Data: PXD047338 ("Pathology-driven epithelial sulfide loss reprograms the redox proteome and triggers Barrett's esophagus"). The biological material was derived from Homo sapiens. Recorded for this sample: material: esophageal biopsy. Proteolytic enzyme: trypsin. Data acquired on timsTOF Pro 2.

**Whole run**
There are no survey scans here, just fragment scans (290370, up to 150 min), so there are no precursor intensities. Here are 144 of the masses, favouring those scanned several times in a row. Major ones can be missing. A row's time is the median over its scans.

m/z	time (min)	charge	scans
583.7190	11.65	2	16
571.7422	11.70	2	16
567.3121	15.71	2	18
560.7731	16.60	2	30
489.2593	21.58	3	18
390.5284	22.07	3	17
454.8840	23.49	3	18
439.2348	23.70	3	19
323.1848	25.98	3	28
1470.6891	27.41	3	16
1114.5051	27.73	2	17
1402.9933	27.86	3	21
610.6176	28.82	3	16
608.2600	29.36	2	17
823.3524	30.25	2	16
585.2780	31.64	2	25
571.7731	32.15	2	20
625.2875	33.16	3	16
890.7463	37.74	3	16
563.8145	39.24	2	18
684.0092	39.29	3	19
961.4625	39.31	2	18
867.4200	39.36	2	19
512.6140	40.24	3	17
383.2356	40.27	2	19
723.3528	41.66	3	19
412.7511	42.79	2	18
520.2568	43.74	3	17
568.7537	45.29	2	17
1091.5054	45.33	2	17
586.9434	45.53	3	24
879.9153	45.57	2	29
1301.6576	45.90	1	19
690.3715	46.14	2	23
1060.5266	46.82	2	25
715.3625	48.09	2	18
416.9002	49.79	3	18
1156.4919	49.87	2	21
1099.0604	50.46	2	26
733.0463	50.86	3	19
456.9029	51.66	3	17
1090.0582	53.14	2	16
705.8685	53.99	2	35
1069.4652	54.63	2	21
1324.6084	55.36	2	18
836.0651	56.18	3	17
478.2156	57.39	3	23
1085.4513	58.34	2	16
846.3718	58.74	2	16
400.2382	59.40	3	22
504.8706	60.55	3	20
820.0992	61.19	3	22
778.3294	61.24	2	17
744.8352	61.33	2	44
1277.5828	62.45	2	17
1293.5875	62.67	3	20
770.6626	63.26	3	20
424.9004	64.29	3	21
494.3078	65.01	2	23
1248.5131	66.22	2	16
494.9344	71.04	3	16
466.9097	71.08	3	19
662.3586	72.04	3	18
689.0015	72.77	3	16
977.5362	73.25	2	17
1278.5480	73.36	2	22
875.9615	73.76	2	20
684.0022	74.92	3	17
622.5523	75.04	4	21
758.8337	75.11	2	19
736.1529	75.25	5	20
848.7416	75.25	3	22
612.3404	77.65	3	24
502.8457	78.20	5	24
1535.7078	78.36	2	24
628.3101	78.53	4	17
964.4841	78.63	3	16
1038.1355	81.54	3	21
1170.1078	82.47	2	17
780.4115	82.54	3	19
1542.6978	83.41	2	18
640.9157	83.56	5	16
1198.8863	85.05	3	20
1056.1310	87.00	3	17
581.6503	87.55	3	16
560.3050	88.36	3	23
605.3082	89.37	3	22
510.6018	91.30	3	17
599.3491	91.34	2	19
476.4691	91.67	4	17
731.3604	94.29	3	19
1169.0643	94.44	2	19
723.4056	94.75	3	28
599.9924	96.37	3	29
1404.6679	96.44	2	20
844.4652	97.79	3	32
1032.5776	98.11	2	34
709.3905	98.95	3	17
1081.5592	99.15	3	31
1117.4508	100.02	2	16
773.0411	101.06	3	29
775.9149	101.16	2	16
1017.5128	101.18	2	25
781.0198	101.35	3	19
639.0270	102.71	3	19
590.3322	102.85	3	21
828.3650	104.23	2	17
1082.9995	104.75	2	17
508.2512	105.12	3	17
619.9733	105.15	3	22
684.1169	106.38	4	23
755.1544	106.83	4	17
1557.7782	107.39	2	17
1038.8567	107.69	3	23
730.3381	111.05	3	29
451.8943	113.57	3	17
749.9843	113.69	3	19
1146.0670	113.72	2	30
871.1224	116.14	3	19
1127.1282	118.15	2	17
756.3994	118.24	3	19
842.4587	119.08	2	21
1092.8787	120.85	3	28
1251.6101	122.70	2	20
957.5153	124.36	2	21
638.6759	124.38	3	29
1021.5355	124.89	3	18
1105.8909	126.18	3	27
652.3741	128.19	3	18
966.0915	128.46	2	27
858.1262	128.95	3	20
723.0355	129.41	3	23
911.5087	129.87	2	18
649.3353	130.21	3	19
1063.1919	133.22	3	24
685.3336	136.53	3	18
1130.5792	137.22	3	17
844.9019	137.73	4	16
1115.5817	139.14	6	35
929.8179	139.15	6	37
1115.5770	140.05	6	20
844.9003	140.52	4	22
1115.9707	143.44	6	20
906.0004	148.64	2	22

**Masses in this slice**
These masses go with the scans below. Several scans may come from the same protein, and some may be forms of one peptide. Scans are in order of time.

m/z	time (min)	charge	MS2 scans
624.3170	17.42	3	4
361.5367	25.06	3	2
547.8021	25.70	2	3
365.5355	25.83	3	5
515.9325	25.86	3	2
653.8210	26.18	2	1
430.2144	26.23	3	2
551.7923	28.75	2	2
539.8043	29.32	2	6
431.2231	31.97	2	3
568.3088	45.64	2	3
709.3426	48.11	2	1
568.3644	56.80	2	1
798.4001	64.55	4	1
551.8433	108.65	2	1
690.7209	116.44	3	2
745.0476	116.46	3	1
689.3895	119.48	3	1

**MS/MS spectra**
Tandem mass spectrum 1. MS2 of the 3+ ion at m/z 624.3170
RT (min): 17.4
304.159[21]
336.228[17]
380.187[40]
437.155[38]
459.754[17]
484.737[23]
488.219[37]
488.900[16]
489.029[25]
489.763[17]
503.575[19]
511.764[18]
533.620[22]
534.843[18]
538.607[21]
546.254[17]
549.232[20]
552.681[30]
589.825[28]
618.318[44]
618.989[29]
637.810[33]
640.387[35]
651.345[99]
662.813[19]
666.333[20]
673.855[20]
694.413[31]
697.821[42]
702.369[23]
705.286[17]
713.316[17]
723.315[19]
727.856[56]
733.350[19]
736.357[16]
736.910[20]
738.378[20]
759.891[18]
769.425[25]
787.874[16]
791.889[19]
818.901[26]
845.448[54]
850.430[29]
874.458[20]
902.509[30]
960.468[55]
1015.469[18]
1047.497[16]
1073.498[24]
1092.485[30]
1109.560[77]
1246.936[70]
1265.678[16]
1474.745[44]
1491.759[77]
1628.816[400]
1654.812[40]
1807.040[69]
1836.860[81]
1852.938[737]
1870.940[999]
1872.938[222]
Peptide call: ELHSRPEQDKFSQAAK
Assignment confidence: 0.60
Source protein: Dynactin subunit 2 (DCTN2, Q13561), if the peptide is right
Assignments: b3 at 380.187 | y9^2 at 511.764 | parent-18^3 at 618.318 | y6 at 651.345 | b6-18 at 702.369 | b12^2 at 727.856 | b13^2 at 791.889 | b14-17^2 at 818.901 | b8-17 at 960.468 | y13-17 at 1474.745 | y13 at 1491.759 | y14 at 1628.816 | parent at 1870.940

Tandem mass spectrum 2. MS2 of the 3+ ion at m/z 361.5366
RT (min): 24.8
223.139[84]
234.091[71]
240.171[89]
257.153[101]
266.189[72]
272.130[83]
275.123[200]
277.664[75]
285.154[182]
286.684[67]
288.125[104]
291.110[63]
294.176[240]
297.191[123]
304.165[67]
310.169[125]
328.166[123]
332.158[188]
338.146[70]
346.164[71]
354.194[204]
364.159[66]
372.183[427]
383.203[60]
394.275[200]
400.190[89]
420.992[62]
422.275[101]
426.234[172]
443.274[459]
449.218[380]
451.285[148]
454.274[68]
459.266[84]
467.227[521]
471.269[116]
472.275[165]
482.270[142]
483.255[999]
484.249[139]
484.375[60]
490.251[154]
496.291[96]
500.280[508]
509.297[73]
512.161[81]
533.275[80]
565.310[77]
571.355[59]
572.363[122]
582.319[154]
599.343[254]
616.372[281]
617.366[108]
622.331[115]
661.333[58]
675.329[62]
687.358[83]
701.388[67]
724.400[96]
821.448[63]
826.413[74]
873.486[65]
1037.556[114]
Peptide call: KKGADVW[+3.9949]FK
Assignment confidence: 0.75
Source protein: Protein S100-A8 (S100A8, P05109), if the peptide is right
Assignments: b2-17 at 240.171 | y2 at 294.176 | b3-17 at 297.191 | internal-KGAD at 372.183 | y3-17 at 467.227 | b5-18 at 482.270 | b5-17 at 483.255 | y3 at 484.249 | b5 at 500.280 | y4-18 at 565.310 | b6-17 at 582.319 | b6 at 599.343 | y7 at 826.413

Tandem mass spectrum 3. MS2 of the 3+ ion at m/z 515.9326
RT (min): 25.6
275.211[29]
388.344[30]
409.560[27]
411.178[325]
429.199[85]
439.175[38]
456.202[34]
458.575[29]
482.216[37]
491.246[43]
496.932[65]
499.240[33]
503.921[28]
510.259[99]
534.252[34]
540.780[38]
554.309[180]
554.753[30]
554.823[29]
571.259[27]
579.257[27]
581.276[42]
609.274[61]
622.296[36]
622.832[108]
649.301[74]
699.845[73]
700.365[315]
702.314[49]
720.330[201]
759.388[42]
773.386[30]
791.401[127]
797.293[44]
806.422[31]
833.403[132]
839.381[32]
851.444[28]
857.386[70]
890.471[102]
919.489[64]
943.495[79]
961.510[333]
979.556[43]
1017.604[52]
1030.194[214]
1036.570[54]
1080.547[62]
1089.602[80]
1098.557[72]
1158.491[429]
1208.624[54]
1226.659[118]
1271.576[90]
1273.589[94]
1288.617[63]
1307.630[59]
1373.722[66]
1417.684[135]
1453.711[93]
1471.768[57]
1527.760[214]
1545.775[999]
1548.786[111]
Peptide call: GN[-17.0265]FHAVYRDDLKK
Assignment confidence: 0.70
Source protein: Protein S100-A8 (S100A8, P05109), if the peptide is right
Assignments: y2 at 275.211 | a4 at 411.178 | b4 at 439.175 | parent-17^3 at 510.259 | y9^2 at 554.309 | a6 at 581.276 | b6 at 609.274 | y10^2 at 622.832 | parent^2 at 773.386 | y7-18 at 919.489 | y8 at 1036.570 | y9-18 at 1089.602 | b10 at 1158.491 | y10-18 at 1226.659 | b11 at 1271.576 | y11-18 at 1373.722 | parent at 1545.775

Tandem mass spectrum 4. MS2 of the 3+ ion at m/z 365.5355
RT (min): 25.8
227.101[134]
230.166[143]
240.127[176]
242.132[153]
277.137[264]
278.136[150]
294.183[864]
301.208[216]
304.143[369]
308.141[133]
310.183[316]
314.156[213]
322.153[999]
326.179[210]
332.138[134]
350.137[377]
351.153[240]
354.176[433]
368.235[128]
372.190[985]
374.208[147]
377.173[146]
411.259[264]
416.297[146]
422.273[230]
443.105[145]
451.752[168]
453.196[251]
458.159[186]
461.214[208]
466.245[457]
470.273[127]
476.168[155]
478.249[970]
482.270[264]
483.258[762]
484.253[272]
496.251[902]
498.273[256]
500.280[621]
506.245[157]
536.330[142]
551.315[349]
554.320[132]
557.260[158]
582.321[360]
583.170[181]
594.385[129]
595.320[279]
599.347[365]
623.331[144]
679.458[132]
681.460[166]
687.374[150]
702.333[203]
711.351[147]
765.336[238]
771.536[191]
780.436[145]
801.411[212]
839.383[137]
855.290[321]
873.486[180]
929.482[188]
Peptide call: not identified

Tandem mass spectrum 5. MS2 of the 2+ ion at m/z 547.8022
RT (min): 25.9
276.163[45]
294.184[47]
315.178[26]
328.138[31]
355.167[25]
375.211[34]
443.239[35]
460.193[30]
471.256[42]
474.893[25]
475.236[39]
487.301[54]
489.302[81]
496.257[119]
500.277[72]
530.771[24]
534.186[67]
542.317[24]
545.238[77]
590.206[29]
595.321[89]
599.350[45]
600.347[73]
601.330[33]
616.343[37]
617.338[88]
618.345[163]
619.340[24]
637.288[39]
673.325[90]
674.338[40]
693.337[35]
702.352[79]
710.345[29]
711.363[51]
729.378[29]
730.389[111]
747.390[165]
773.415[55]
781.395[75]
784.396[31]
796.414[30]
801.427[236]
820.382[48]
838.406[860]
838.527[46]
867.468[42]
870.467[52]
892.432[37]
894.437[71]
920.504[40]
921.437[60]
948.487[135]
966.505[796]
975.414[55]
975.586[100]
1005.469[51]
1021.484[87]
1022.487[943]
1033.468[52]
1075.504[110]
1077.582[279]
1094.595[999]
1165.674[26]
Peptide call: KKGADVW[+15.9949]FK
Assignment confidence: 0.90
Source protein: Protein S100-A8 (S100A8, P05109)
Assignments: y2 at 294.184 | y8-17^2 at 475.236 | y3 at 496.257 | b5 at 500.277 | y4 at 595.321 | b6 at 599.350 | y5-17 at 693.337 | y5 at 710.345 | y6 at 781.395 | b7-17 at 784.396 | b7 at 801.427 | y7 at 838.406 | b8 at 948.487 | y8 at 966.505 | parent at 1094.595

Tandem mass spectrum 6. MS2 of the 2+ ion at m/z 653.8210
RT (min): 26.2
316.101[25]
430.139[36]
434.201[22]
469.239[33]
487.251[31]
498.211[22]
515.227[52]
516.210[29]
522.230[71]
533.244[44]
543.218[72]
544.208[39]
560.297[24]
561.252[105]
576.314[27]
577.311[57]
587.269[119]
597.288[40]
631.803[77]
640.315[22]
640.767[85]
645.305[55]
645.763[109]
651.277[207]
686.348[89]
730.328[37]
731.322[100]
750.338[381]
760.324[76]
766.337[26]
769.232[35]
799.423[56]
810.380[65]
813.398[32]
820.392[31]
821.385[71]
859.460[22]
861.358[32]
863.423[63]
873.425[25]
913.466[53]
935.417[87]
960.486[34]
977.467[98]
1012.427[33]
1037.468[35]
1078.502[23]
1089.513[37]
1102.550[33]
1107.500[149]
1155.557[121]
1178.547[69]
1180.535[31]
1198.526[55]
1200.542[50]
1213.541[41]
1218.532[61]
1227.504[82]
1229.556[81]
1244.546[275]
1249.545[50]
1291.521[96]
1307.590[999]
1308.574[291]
Peptide call: KAATDGADTPFGR
Assignment confidence: 0.90
Source protein: RelA-associated inhibitor (PPP1R13L, Q8WUF5)
Assignments: b5-18 at 469.239 | b5 at 487.251 | y5 at 577.311 | b7-18 at 597.288 | parent-17^2 at 645.305 | b8 at 730.328 | y8 at 820.392 | y9 at 935.417 | y11-18 at 1089.513 | y11 at 1107.500 | y12 at 1178.547

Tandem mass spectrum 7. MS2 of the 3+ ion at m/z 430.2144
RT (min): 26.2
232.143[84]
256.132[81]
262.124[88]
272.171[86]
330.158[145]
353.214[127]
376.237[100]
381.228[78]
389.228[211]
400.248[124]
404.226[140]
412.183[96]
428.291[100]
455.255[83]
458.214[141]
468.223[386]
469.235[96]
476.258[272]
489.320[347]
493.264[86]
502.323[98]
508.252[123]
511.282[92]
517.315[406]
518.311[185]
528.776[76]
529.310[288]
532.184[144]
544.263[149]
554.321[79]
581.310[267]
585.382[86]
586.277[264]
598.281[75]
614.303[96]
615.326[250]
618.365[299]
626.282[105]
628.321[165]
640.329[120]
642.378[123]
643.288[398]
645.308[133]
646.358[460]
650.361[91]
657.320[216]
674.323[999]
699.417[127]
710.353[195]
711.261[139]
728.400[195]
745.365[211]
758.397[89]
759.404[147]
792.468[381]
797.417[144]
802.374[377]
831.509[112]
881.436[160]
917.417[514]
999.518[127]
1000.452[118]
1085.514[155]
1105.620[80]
Peptide call: KAATDGADT[-18.0106]PFGR
Assignment confidence: 0.50
Alternative assignments: KAATDGAD[-18.0106]TPFGR [0.40]
Source protein: RelA-associated inhibitor (PPP1R13L, Q8WUF5)
Assignments (first sequence): y2 at 232.143 | b5-18 at 469.235 | y4 at 476.258 | b6 at 544.263 | b7-17 at 598.281 | y6 at 674.323 | y7 at 745.365 | y8 at 802.374 | y9 at 917.417 | y10-18 at 1000.452

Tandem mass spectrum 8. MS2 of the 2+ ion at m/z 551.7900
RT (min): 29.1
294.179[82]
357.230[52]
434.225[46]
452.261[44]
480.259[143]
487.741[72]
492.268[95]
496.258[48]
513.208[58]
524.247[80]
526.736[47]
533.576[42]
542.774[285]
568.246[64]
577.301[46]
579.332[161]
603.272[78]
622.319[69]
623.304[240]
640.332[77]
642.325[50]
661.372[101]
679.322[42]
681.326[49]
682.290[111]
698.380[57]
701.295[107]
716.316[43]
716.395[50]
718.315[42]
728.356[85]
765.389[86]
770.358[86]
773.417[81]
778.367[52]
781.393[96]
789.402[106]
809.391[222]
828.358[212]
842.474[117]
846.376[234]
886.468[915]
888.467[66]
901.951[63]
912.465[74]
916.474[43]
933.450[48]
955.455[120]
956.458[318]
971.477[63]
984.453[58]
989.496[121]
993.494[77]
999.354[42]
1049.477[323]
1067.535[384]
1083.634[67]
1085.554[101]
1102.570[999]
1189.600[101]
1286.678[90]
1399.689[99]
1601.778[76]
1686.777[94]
Against scan 5, the neutral mass is about 7.98 Da heavier. Shared peaks include that scan's y2. Shifted by that mass: that scan's b7 to 809.391, b8 to 956.458, y5 to 718.315, y7 to 846.376.
Peptide call: KKGADVWFK with an aluminium ion in place of three protons (+23.958 Da); the site is not settled
Assignment confidence: 0.90
Source protein: Protein S100-A8 (S100A8, P05109)
Assignments: y2 at 294.179 | y3 at 480.259 | y8^2 at 487.741 | b5 at 524.247 | parent-18^2 at 542.774 | y4 at 579.332 | b6 at 623.304 | y5-17 at 701.295 | y5 at 718.315 | a7 at 781.393 | b7 at 809.391 | y7-18 at 828.358 | y7 at 846.376 | b8 at 956.458 | parent at 1102.570

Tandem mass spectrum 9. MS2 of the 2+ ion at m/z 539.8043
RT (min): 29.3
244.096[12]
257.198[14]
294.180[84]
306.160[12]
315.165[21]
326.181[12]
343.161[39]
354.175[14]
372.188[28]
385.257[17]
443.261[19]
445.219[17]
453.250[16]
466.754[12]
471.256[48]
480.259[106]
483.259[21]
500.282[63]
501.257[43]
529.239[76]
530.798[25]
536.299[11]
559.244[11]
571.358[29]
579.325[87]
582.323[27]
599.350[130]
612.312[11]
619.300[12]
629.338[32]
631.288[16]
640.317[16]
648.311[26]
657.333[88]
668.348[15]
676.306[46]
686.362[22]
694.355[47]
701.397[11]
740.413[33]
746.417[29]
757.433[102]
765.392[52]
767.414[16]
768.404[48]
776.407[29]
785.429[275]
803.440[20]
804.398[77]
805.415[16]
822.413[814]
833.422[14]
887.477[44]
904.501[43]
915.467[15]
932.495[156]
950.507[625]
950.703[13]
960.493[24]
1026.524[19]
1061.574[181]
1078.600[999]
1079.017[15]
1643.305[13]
Compared with scan 5, this peptide measures about 16.00 Da lighter. Shared peaks include scan 5's b5, b6 and y2. Moved by the same mass: that scan's b7 to 785.429, b8 to 932.495, y3 to 480.259, y4 to 579.325, y5 to 694.355.
Peptide call: KKGADVWFK
Assignment confidence: 0.99
Source protein: Protein S100-A8 (S100A8, P05109)
Assignments: b2 at 257.198 | y2 at 294.180 | internal-GADV at 343.161 | internal-KGAD at 372.188 | b4 at 385.257 | b8^2 at 466.754 | y3 at 480.259 | b5-17 at 483.259 | b5 at 500.282 | parent-18^2 at 530.798 | a6 at 571.358 | y4 at 579.325 | b6-17 at 582.323 | b6 at 599.350 | y5 at 694.355 | a7 at 757.433 | y6 at 765.392 | b7-18 at 767.414 | b7-17 at 768.404 | b7 at 785.429 | y7-18 at 804.398 | y7 at 822.413 | a8 at 904.501 | b8-17 at 915.467 | b8 at 932.495 | y8 at 950.507 | parent at 1078.600

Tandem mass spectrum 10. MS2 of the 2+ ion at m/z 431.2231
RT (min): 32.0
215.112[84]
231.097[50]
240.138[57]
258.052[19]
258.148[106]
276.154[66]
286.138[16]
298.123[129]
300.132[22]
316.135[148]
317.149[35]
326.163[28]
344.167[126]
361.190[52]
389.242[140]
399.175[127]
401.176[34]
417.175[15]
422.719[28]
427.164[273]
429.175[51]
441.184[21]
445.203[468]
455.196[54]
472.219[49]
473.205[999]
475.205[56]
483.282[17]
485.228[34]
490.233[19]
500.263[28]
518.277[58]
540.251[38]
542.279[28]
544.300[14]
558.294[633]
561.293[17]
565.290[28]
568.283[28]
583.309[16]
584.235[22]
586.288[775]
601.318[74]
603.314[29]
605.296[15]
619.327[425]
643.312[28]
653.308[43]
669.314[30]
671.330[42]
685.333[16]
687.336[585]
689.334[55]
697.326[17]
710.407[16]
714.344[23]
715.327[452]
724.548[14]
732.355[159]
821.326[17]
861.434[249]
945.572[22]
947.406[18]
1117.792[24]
Peptide call: M[+15.9949]LT[-18.0106]ELEK
Assignment confidence: 0.50
Source protein: Protein S100-A8 (S100A8, P05109), if the peptide is right
Assignments: y2-18 at 258.148 | y2 at 276.154 | b3 at 344.167 | y3 at 389.242 | b4-18 at 455.196 | b4 at 473.205 | y4-18 at 500.263 | y4 at 518.277 | a5 at 558.294 | b5-18 at 568.283 | y5-18 at 583.309 | b5 at 586.288 | y5 at 601.318 | a6 at 687.336 | b6-18 at 697.326 | b6 at 715.327 | parent at 861.434

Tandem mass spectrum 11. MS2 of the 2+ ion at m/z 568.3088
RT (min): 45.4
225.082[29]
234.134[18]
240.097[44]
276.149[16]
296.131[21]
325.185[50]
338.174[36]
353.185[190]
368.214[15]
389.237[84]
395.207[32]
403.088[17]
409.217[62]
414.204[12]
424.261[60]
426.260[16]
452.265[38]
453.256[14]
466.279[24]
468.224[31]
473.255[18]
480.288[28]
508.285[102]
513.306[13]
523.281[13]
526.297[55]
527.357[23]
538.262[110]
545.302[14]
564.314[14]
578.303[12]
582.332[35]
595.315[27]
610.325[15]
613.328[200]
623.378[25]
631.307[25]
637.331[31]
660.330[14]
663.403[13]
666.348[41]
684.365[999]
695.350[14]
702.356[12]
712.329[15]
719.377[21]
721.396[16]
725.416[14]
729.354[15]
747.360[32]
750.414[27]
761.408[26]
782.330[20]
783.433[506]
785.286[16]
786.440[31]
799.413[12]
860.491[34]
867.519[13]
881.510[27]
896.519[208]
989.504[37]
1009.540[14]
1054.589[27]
Peptide call: [-17.0265]-QQLVASHLEK
Assignment confidence: 0.99
Source protein: Dynactin subunit 2 (DCTN2, Q13561)
Assignments: b2 at 240.097 | a3 at 325.185 | b3 at 353.185 | y3 at 389.237 | internal-ASHL at 409.217 | y4-18 at 508.285 | b5 at 523.281 | y4 at 526.297 | y5-18 at 595.315 | b6 at 610.325 | y5 at 613.328 | y6-18 at 666.348 | y6 at 684.365 | b7-18 at 729.354 | y7 at 783.433 | y8 at 896.519 | b9 at 989.504

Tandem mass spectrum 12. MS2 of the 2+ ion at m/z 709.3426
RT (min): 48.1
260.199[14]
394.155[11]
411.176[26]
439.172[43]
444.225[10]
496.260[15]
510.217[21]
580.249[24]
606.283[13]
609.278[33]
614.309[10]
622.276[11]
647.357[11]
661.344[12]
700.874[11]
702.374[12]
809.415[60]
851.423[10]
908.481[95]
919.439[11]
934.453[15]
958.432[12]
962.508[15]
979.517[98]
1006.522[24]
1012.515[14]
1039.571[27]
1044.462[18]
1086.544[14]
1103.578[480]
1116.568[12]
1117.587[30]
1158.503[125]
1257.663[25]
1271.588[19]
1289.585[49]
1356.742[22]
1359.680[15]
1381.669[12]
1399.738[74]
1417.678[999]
Peptide call: GN[-17.0265]FHAVYRDDLK
Assignment confidence: 0.70
Source protein: Protein S100-A8 (S100A8, P05109), if the peptide is right
Assignments: y2 at 260.199 | a4 at 411.176 | b4 at 439.172 | b5 at 510.217 | b6 at 609.278 | y6 at 809.415 | y7 at 908.481 | y8-17 at 962.508 | y8 at 979.517 | y9 at 1116.568 | b10 at 1158.503 | b11 at 1271.588 | parent at 1417.678

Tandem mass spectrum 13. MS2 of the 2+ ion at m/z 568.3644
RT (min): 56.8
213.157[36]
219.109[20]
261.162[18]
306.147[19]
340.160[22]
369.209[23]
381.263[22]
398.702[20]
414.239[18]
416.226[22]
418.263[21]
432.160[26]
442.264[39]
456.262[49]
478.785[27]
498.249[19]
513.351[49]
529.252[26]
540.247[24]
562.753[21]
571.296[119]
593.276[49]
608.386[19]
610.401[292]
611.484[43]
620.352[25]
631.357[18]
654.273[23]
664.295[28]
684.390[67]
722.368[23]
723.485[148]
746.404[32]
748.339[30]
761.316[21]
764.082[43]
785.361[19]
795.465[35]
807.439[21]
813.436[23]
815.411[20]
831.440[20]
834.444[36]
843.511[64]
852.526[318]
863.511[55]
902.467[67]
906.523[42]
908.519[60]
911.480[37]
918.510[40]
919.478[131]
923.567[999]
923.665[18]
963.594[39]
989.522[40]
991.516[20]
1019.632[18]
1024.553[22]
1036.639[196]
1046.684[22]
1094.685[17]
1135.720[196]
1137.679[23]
Peptide call: VLAEIPRPLK
Assignment confidence: 0.99
Source protein: RelA-associated inhibitor (PPP1R13L, Q8WUF5)
Assignments: b2 at 213.157 | y7-17^2 at 418.263 | y4 at 513.351 | y5 at 610.401 | y6 at 723.485 | y7 at 852.526 | y8-17 at 906.523 | y8 at 923.567 | y9-17 at 1019.632 | y9 at 1036.639 | parent at 1135.720

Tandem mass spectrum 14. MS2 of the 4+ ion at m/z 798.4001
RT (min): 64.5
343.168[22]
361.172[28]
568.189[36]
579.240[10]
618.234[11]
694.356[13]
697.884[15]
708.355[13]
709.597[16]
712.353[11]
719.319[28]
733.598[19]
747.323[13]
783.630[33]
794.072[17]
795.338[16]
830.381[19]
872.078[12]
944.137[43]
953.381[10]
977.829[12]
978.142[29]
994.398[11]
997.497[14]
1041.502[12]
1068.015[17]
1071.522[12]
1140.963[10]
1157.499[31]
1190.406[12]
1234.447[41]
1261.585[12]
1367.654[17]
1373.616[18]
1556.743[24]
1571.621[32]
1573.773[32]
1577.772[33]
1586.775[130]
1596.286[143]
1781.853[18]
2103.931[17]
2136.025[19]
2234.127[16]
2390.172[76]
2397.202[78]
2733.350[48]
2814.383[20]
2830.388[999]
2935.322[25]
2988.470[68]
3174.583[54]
Peptide call: TTGTPPDSSLVTYELHSRPEQDKFSQAAK
Assignment confidence: 0.60
Source protein: Dynactin subunit 2 (DCTN2, Q13561), if the peptide is right
Assignments: b4-18 at 343.168 | b4 at 361.172 | y12-17^2 at 694.356 | y18^3 at 712.353 | y25^3 at 944.137 | y26^3 at 977.829 | y18^2 at 1068.015 | y19 at 2234.127 | y24 at 2733.350 | y25 at 2830.388 | y27 at 2988.470

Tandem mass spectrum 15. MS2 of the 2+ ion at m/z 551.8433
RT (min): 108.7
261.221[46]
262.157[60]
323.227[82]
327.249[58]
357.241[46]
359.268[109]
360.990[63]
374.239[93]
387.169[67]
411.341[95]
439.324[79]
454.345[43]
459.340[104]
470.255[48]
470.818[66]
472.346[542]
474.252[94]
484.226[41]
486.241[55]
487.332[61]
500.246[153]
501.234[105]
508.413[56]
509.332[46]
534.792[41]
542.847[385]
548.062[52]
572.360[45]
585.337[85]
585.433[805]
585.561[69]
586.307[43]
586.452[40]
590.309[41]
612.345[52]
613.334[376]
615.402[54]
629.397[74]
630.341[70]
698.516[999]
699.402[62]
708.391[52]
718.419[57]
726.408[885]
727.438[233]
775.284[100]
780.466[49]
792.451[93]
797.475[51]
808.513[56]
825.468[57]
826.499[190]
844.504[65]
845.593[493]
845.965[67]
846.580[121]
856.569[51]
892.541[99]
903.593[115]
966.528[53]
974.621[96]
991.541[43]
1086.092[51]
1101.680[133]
Peptide call: QEFLILVIK
Assignment confidence: 0.99
Source protein: Protein S100-A8 (S100A8, P05109)
Assignments: y3 at 359.268 | b3-18 at 387.169 | internal-LILV at 439.324 | y4 at 472.346 | b4-18 at 500.246 | b4-17 at 501.234 | parent-18^2 at 542.847 | y5 at 585.433 | b5-18 at 613.334 | y6 at 698.516 | b6-18 at 726.408 | y7 at 845.593 | y8 at 974.621

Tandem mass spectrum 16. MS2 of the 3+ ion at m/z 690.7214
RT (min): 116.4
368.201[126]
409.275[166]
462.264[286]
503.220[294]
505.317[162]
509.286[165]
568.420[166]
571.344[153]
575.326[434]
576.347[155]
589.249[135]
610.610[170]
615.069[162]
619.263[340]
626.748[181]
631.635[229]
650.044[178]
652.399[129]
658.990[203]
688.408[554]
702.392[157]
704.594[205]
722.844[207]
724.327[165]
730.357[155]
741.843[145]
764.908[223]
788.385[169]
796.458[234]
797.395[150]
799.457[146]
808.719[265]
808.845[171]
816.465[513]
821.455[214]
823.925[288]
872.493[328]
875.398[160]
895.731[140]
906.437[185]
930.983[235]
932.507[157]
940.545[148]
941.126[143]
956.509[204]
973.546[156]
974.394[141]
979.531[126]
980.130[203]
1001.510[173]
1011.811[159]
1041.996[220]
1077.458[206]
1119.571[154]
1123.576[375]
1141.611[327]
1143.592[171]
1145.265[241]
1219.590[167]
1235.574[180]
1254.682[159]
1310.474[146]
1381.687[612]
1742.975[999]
Peptide call: LDVFARPASPSLQLLPW[+3.9949]R
Assignment confidence: 0.35
Source protein: RelA-associated inhibitor (PPP1R13L, Q8WUF5), if the peptide is right
Assignments: y4 at 575.326 | internal-PSLQLL at 652.399 | y5 at 688.408 | b6 at 702.392 | b15-17^2 at 796.458 | b7 at 799.457 | y6 at 816.465 | b11-18 at 1123.576 | b11 at 1141.611 | b12 at 1254.682 | y15 at 1742.975

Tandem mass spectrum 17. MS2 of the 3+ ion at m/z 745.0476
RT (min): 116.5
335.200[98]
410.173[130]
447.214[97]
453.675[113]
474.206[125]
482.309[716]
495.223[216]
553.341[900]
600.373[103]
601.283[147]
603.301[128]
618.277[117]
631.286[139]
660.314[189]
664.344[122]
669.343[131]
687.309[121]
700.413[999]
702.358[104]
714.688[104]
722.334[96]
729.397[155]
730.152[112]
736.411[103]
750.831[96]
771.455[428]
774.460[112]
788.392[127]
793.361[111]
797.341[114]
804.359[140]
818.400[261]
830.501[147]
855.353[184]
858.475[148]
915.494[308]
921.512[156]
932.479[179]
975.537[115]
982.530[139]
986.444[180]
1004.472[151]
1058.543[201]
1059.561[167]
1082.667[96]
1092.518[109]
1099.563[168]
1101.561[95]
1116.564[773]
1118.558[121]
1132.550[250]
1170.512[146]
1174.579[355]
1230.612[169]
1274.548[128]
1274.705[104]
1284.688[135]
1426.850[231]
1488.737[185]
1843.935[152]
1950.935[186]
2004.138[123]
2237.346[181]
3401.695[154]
Peptide call: DAPASAFGSSLLGSGGSAFAPPLR
Assignment confidence: 0.90
Source protein: RelA-associated inhibitor (PPP1R13L, Q8WUF5)
Assignments: y4 at 482.309 | b6-18 at 495.223 | y5 at 553.341 | y6 at 700.413 | y7 at 771.455 | b9 at 804.359 | y8 at 858.475 | y9 at 915.494 | b11-18 at 986.444 | b11 at 1004.472 | y11 at 1059.561 | b12-18 at 1099.563 | y12 at 1116.564 | b13 at 1174.579

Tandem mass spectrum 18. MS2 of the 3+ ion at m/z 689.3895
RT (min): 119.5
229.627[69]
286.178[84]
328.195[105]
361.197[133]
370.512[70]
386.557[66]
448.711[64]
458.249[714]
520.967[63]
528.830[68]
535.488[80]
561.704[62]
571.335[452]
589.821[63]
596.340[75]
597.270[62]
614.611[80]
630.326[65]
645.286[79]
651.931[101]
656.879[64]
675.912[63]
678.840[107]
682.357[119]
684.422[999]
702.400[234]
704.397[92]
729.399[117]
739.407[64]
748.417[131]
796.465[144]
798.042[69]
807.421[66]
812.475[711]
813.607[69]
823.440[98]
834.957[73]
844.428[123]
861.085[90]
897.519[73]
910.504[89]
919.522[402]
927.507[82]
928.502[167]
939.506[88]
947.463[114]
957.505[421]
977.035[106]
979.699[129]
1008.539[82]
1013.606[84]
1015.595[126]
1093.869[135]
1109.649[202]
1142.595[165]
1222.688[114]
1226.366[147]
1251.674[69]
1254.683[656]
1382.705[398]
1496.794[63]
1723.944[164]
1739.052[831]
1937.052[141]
Peptide call: LDVFARPASPSLQLLPWR
Assignment confidence: 0.99
Source protein: RelA-associated inhibitor (PPP1R13L, Q8WUF5)
Assignments: y3^2 at 229.627 | y2 at 361.197 | y3 at 458.249 | y4 at 571.335 | y5 at 684.422 | b6 at 702.400 | b14-18^2 at 739.407 | b14^2 at 748.417 | y14^2 at 796.465 | y6 at 812.475 | y16^2 at 919.522 | b9-18 at 939.506 | b9 at 957.505 | y17^2 at 977.035 | y9 at 1109.649 | b12 at 1254.683

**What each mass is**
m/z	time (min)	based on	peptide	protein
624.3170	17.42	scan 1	ELHSRPEQDKFSQAAK (uncertain)	DCTN2, if the peptide is right
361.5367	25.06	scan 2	KKGADVW[+3.9949]FK (uncertain)	S100A8, if the peptide is right
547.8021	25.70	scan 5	KKGADVW[+15.9949]FK	S100A8
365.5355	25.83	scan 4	unassigned	-
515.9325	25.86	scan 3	GN[-17.0265]FHAVYRDDLKK (uncertain)	S100A8, if the peptide is right
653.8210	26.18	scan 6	KAATDGADTPFGR	PPP1R13L
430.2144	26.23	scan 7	KAATDGADT[-18.0106]PFGR (site uncertain)	PPP1R13L
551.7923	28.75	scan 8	KKGADVWFK with an aluminium ion in place of three protons (+23.958 Da) (unlocalised)	S100A8
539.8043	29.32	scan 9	KKGADVWFK	S100A8
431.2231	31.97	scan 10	M[+15.9949]LT[-18.0106]ELEK (uncertain)	S100A8, if the peptide is right
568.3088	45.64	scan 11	[-17.0265]-QQLVASHLEK	DCTN2
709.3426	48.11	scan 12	GN[-17.0265]FHAVYRDDLK (uncertain)	S100A8, if the peptide is right
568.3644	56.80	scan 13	VLAEIPRPLK	PPP1R13L
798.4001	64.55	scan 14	TTGTPPDSSLVTYELHSRPEQDKFSQAAK (uncertain)	DCTN2, if the peptide is right
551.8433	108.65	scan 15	QEFLILVIK	S100A8
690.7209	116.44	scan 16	LDVFARPASPSLQLLPW[+3.9949]R (only a guess)	PPP1R13L, if the peptide is right
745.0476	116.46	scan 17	DAPASAFGSSLLGSGGSAFAPPLR	PPP1R13L
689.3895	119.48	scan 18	LDVFARPASPSLQLLPWR	PPP1R13L

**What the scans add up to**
- Scans 5, 8, 9 and 15: 2 peptides of Protein S100-A8 (S100A8, P05109). These scans cover residues 48-56 and 69-77 of its 93 residues. Scans 2, 3, 10 and 12 may belong here too.
- Scans 6, 7, 13, 17 and 18: 4 peptides of RelA-associated inhibitor (PPP1R13L, Q8WUF5). These scans cover residues 87-99, 212-235, 272-289 and 513-522 of its 828 residues. Scan 16 may belong here too.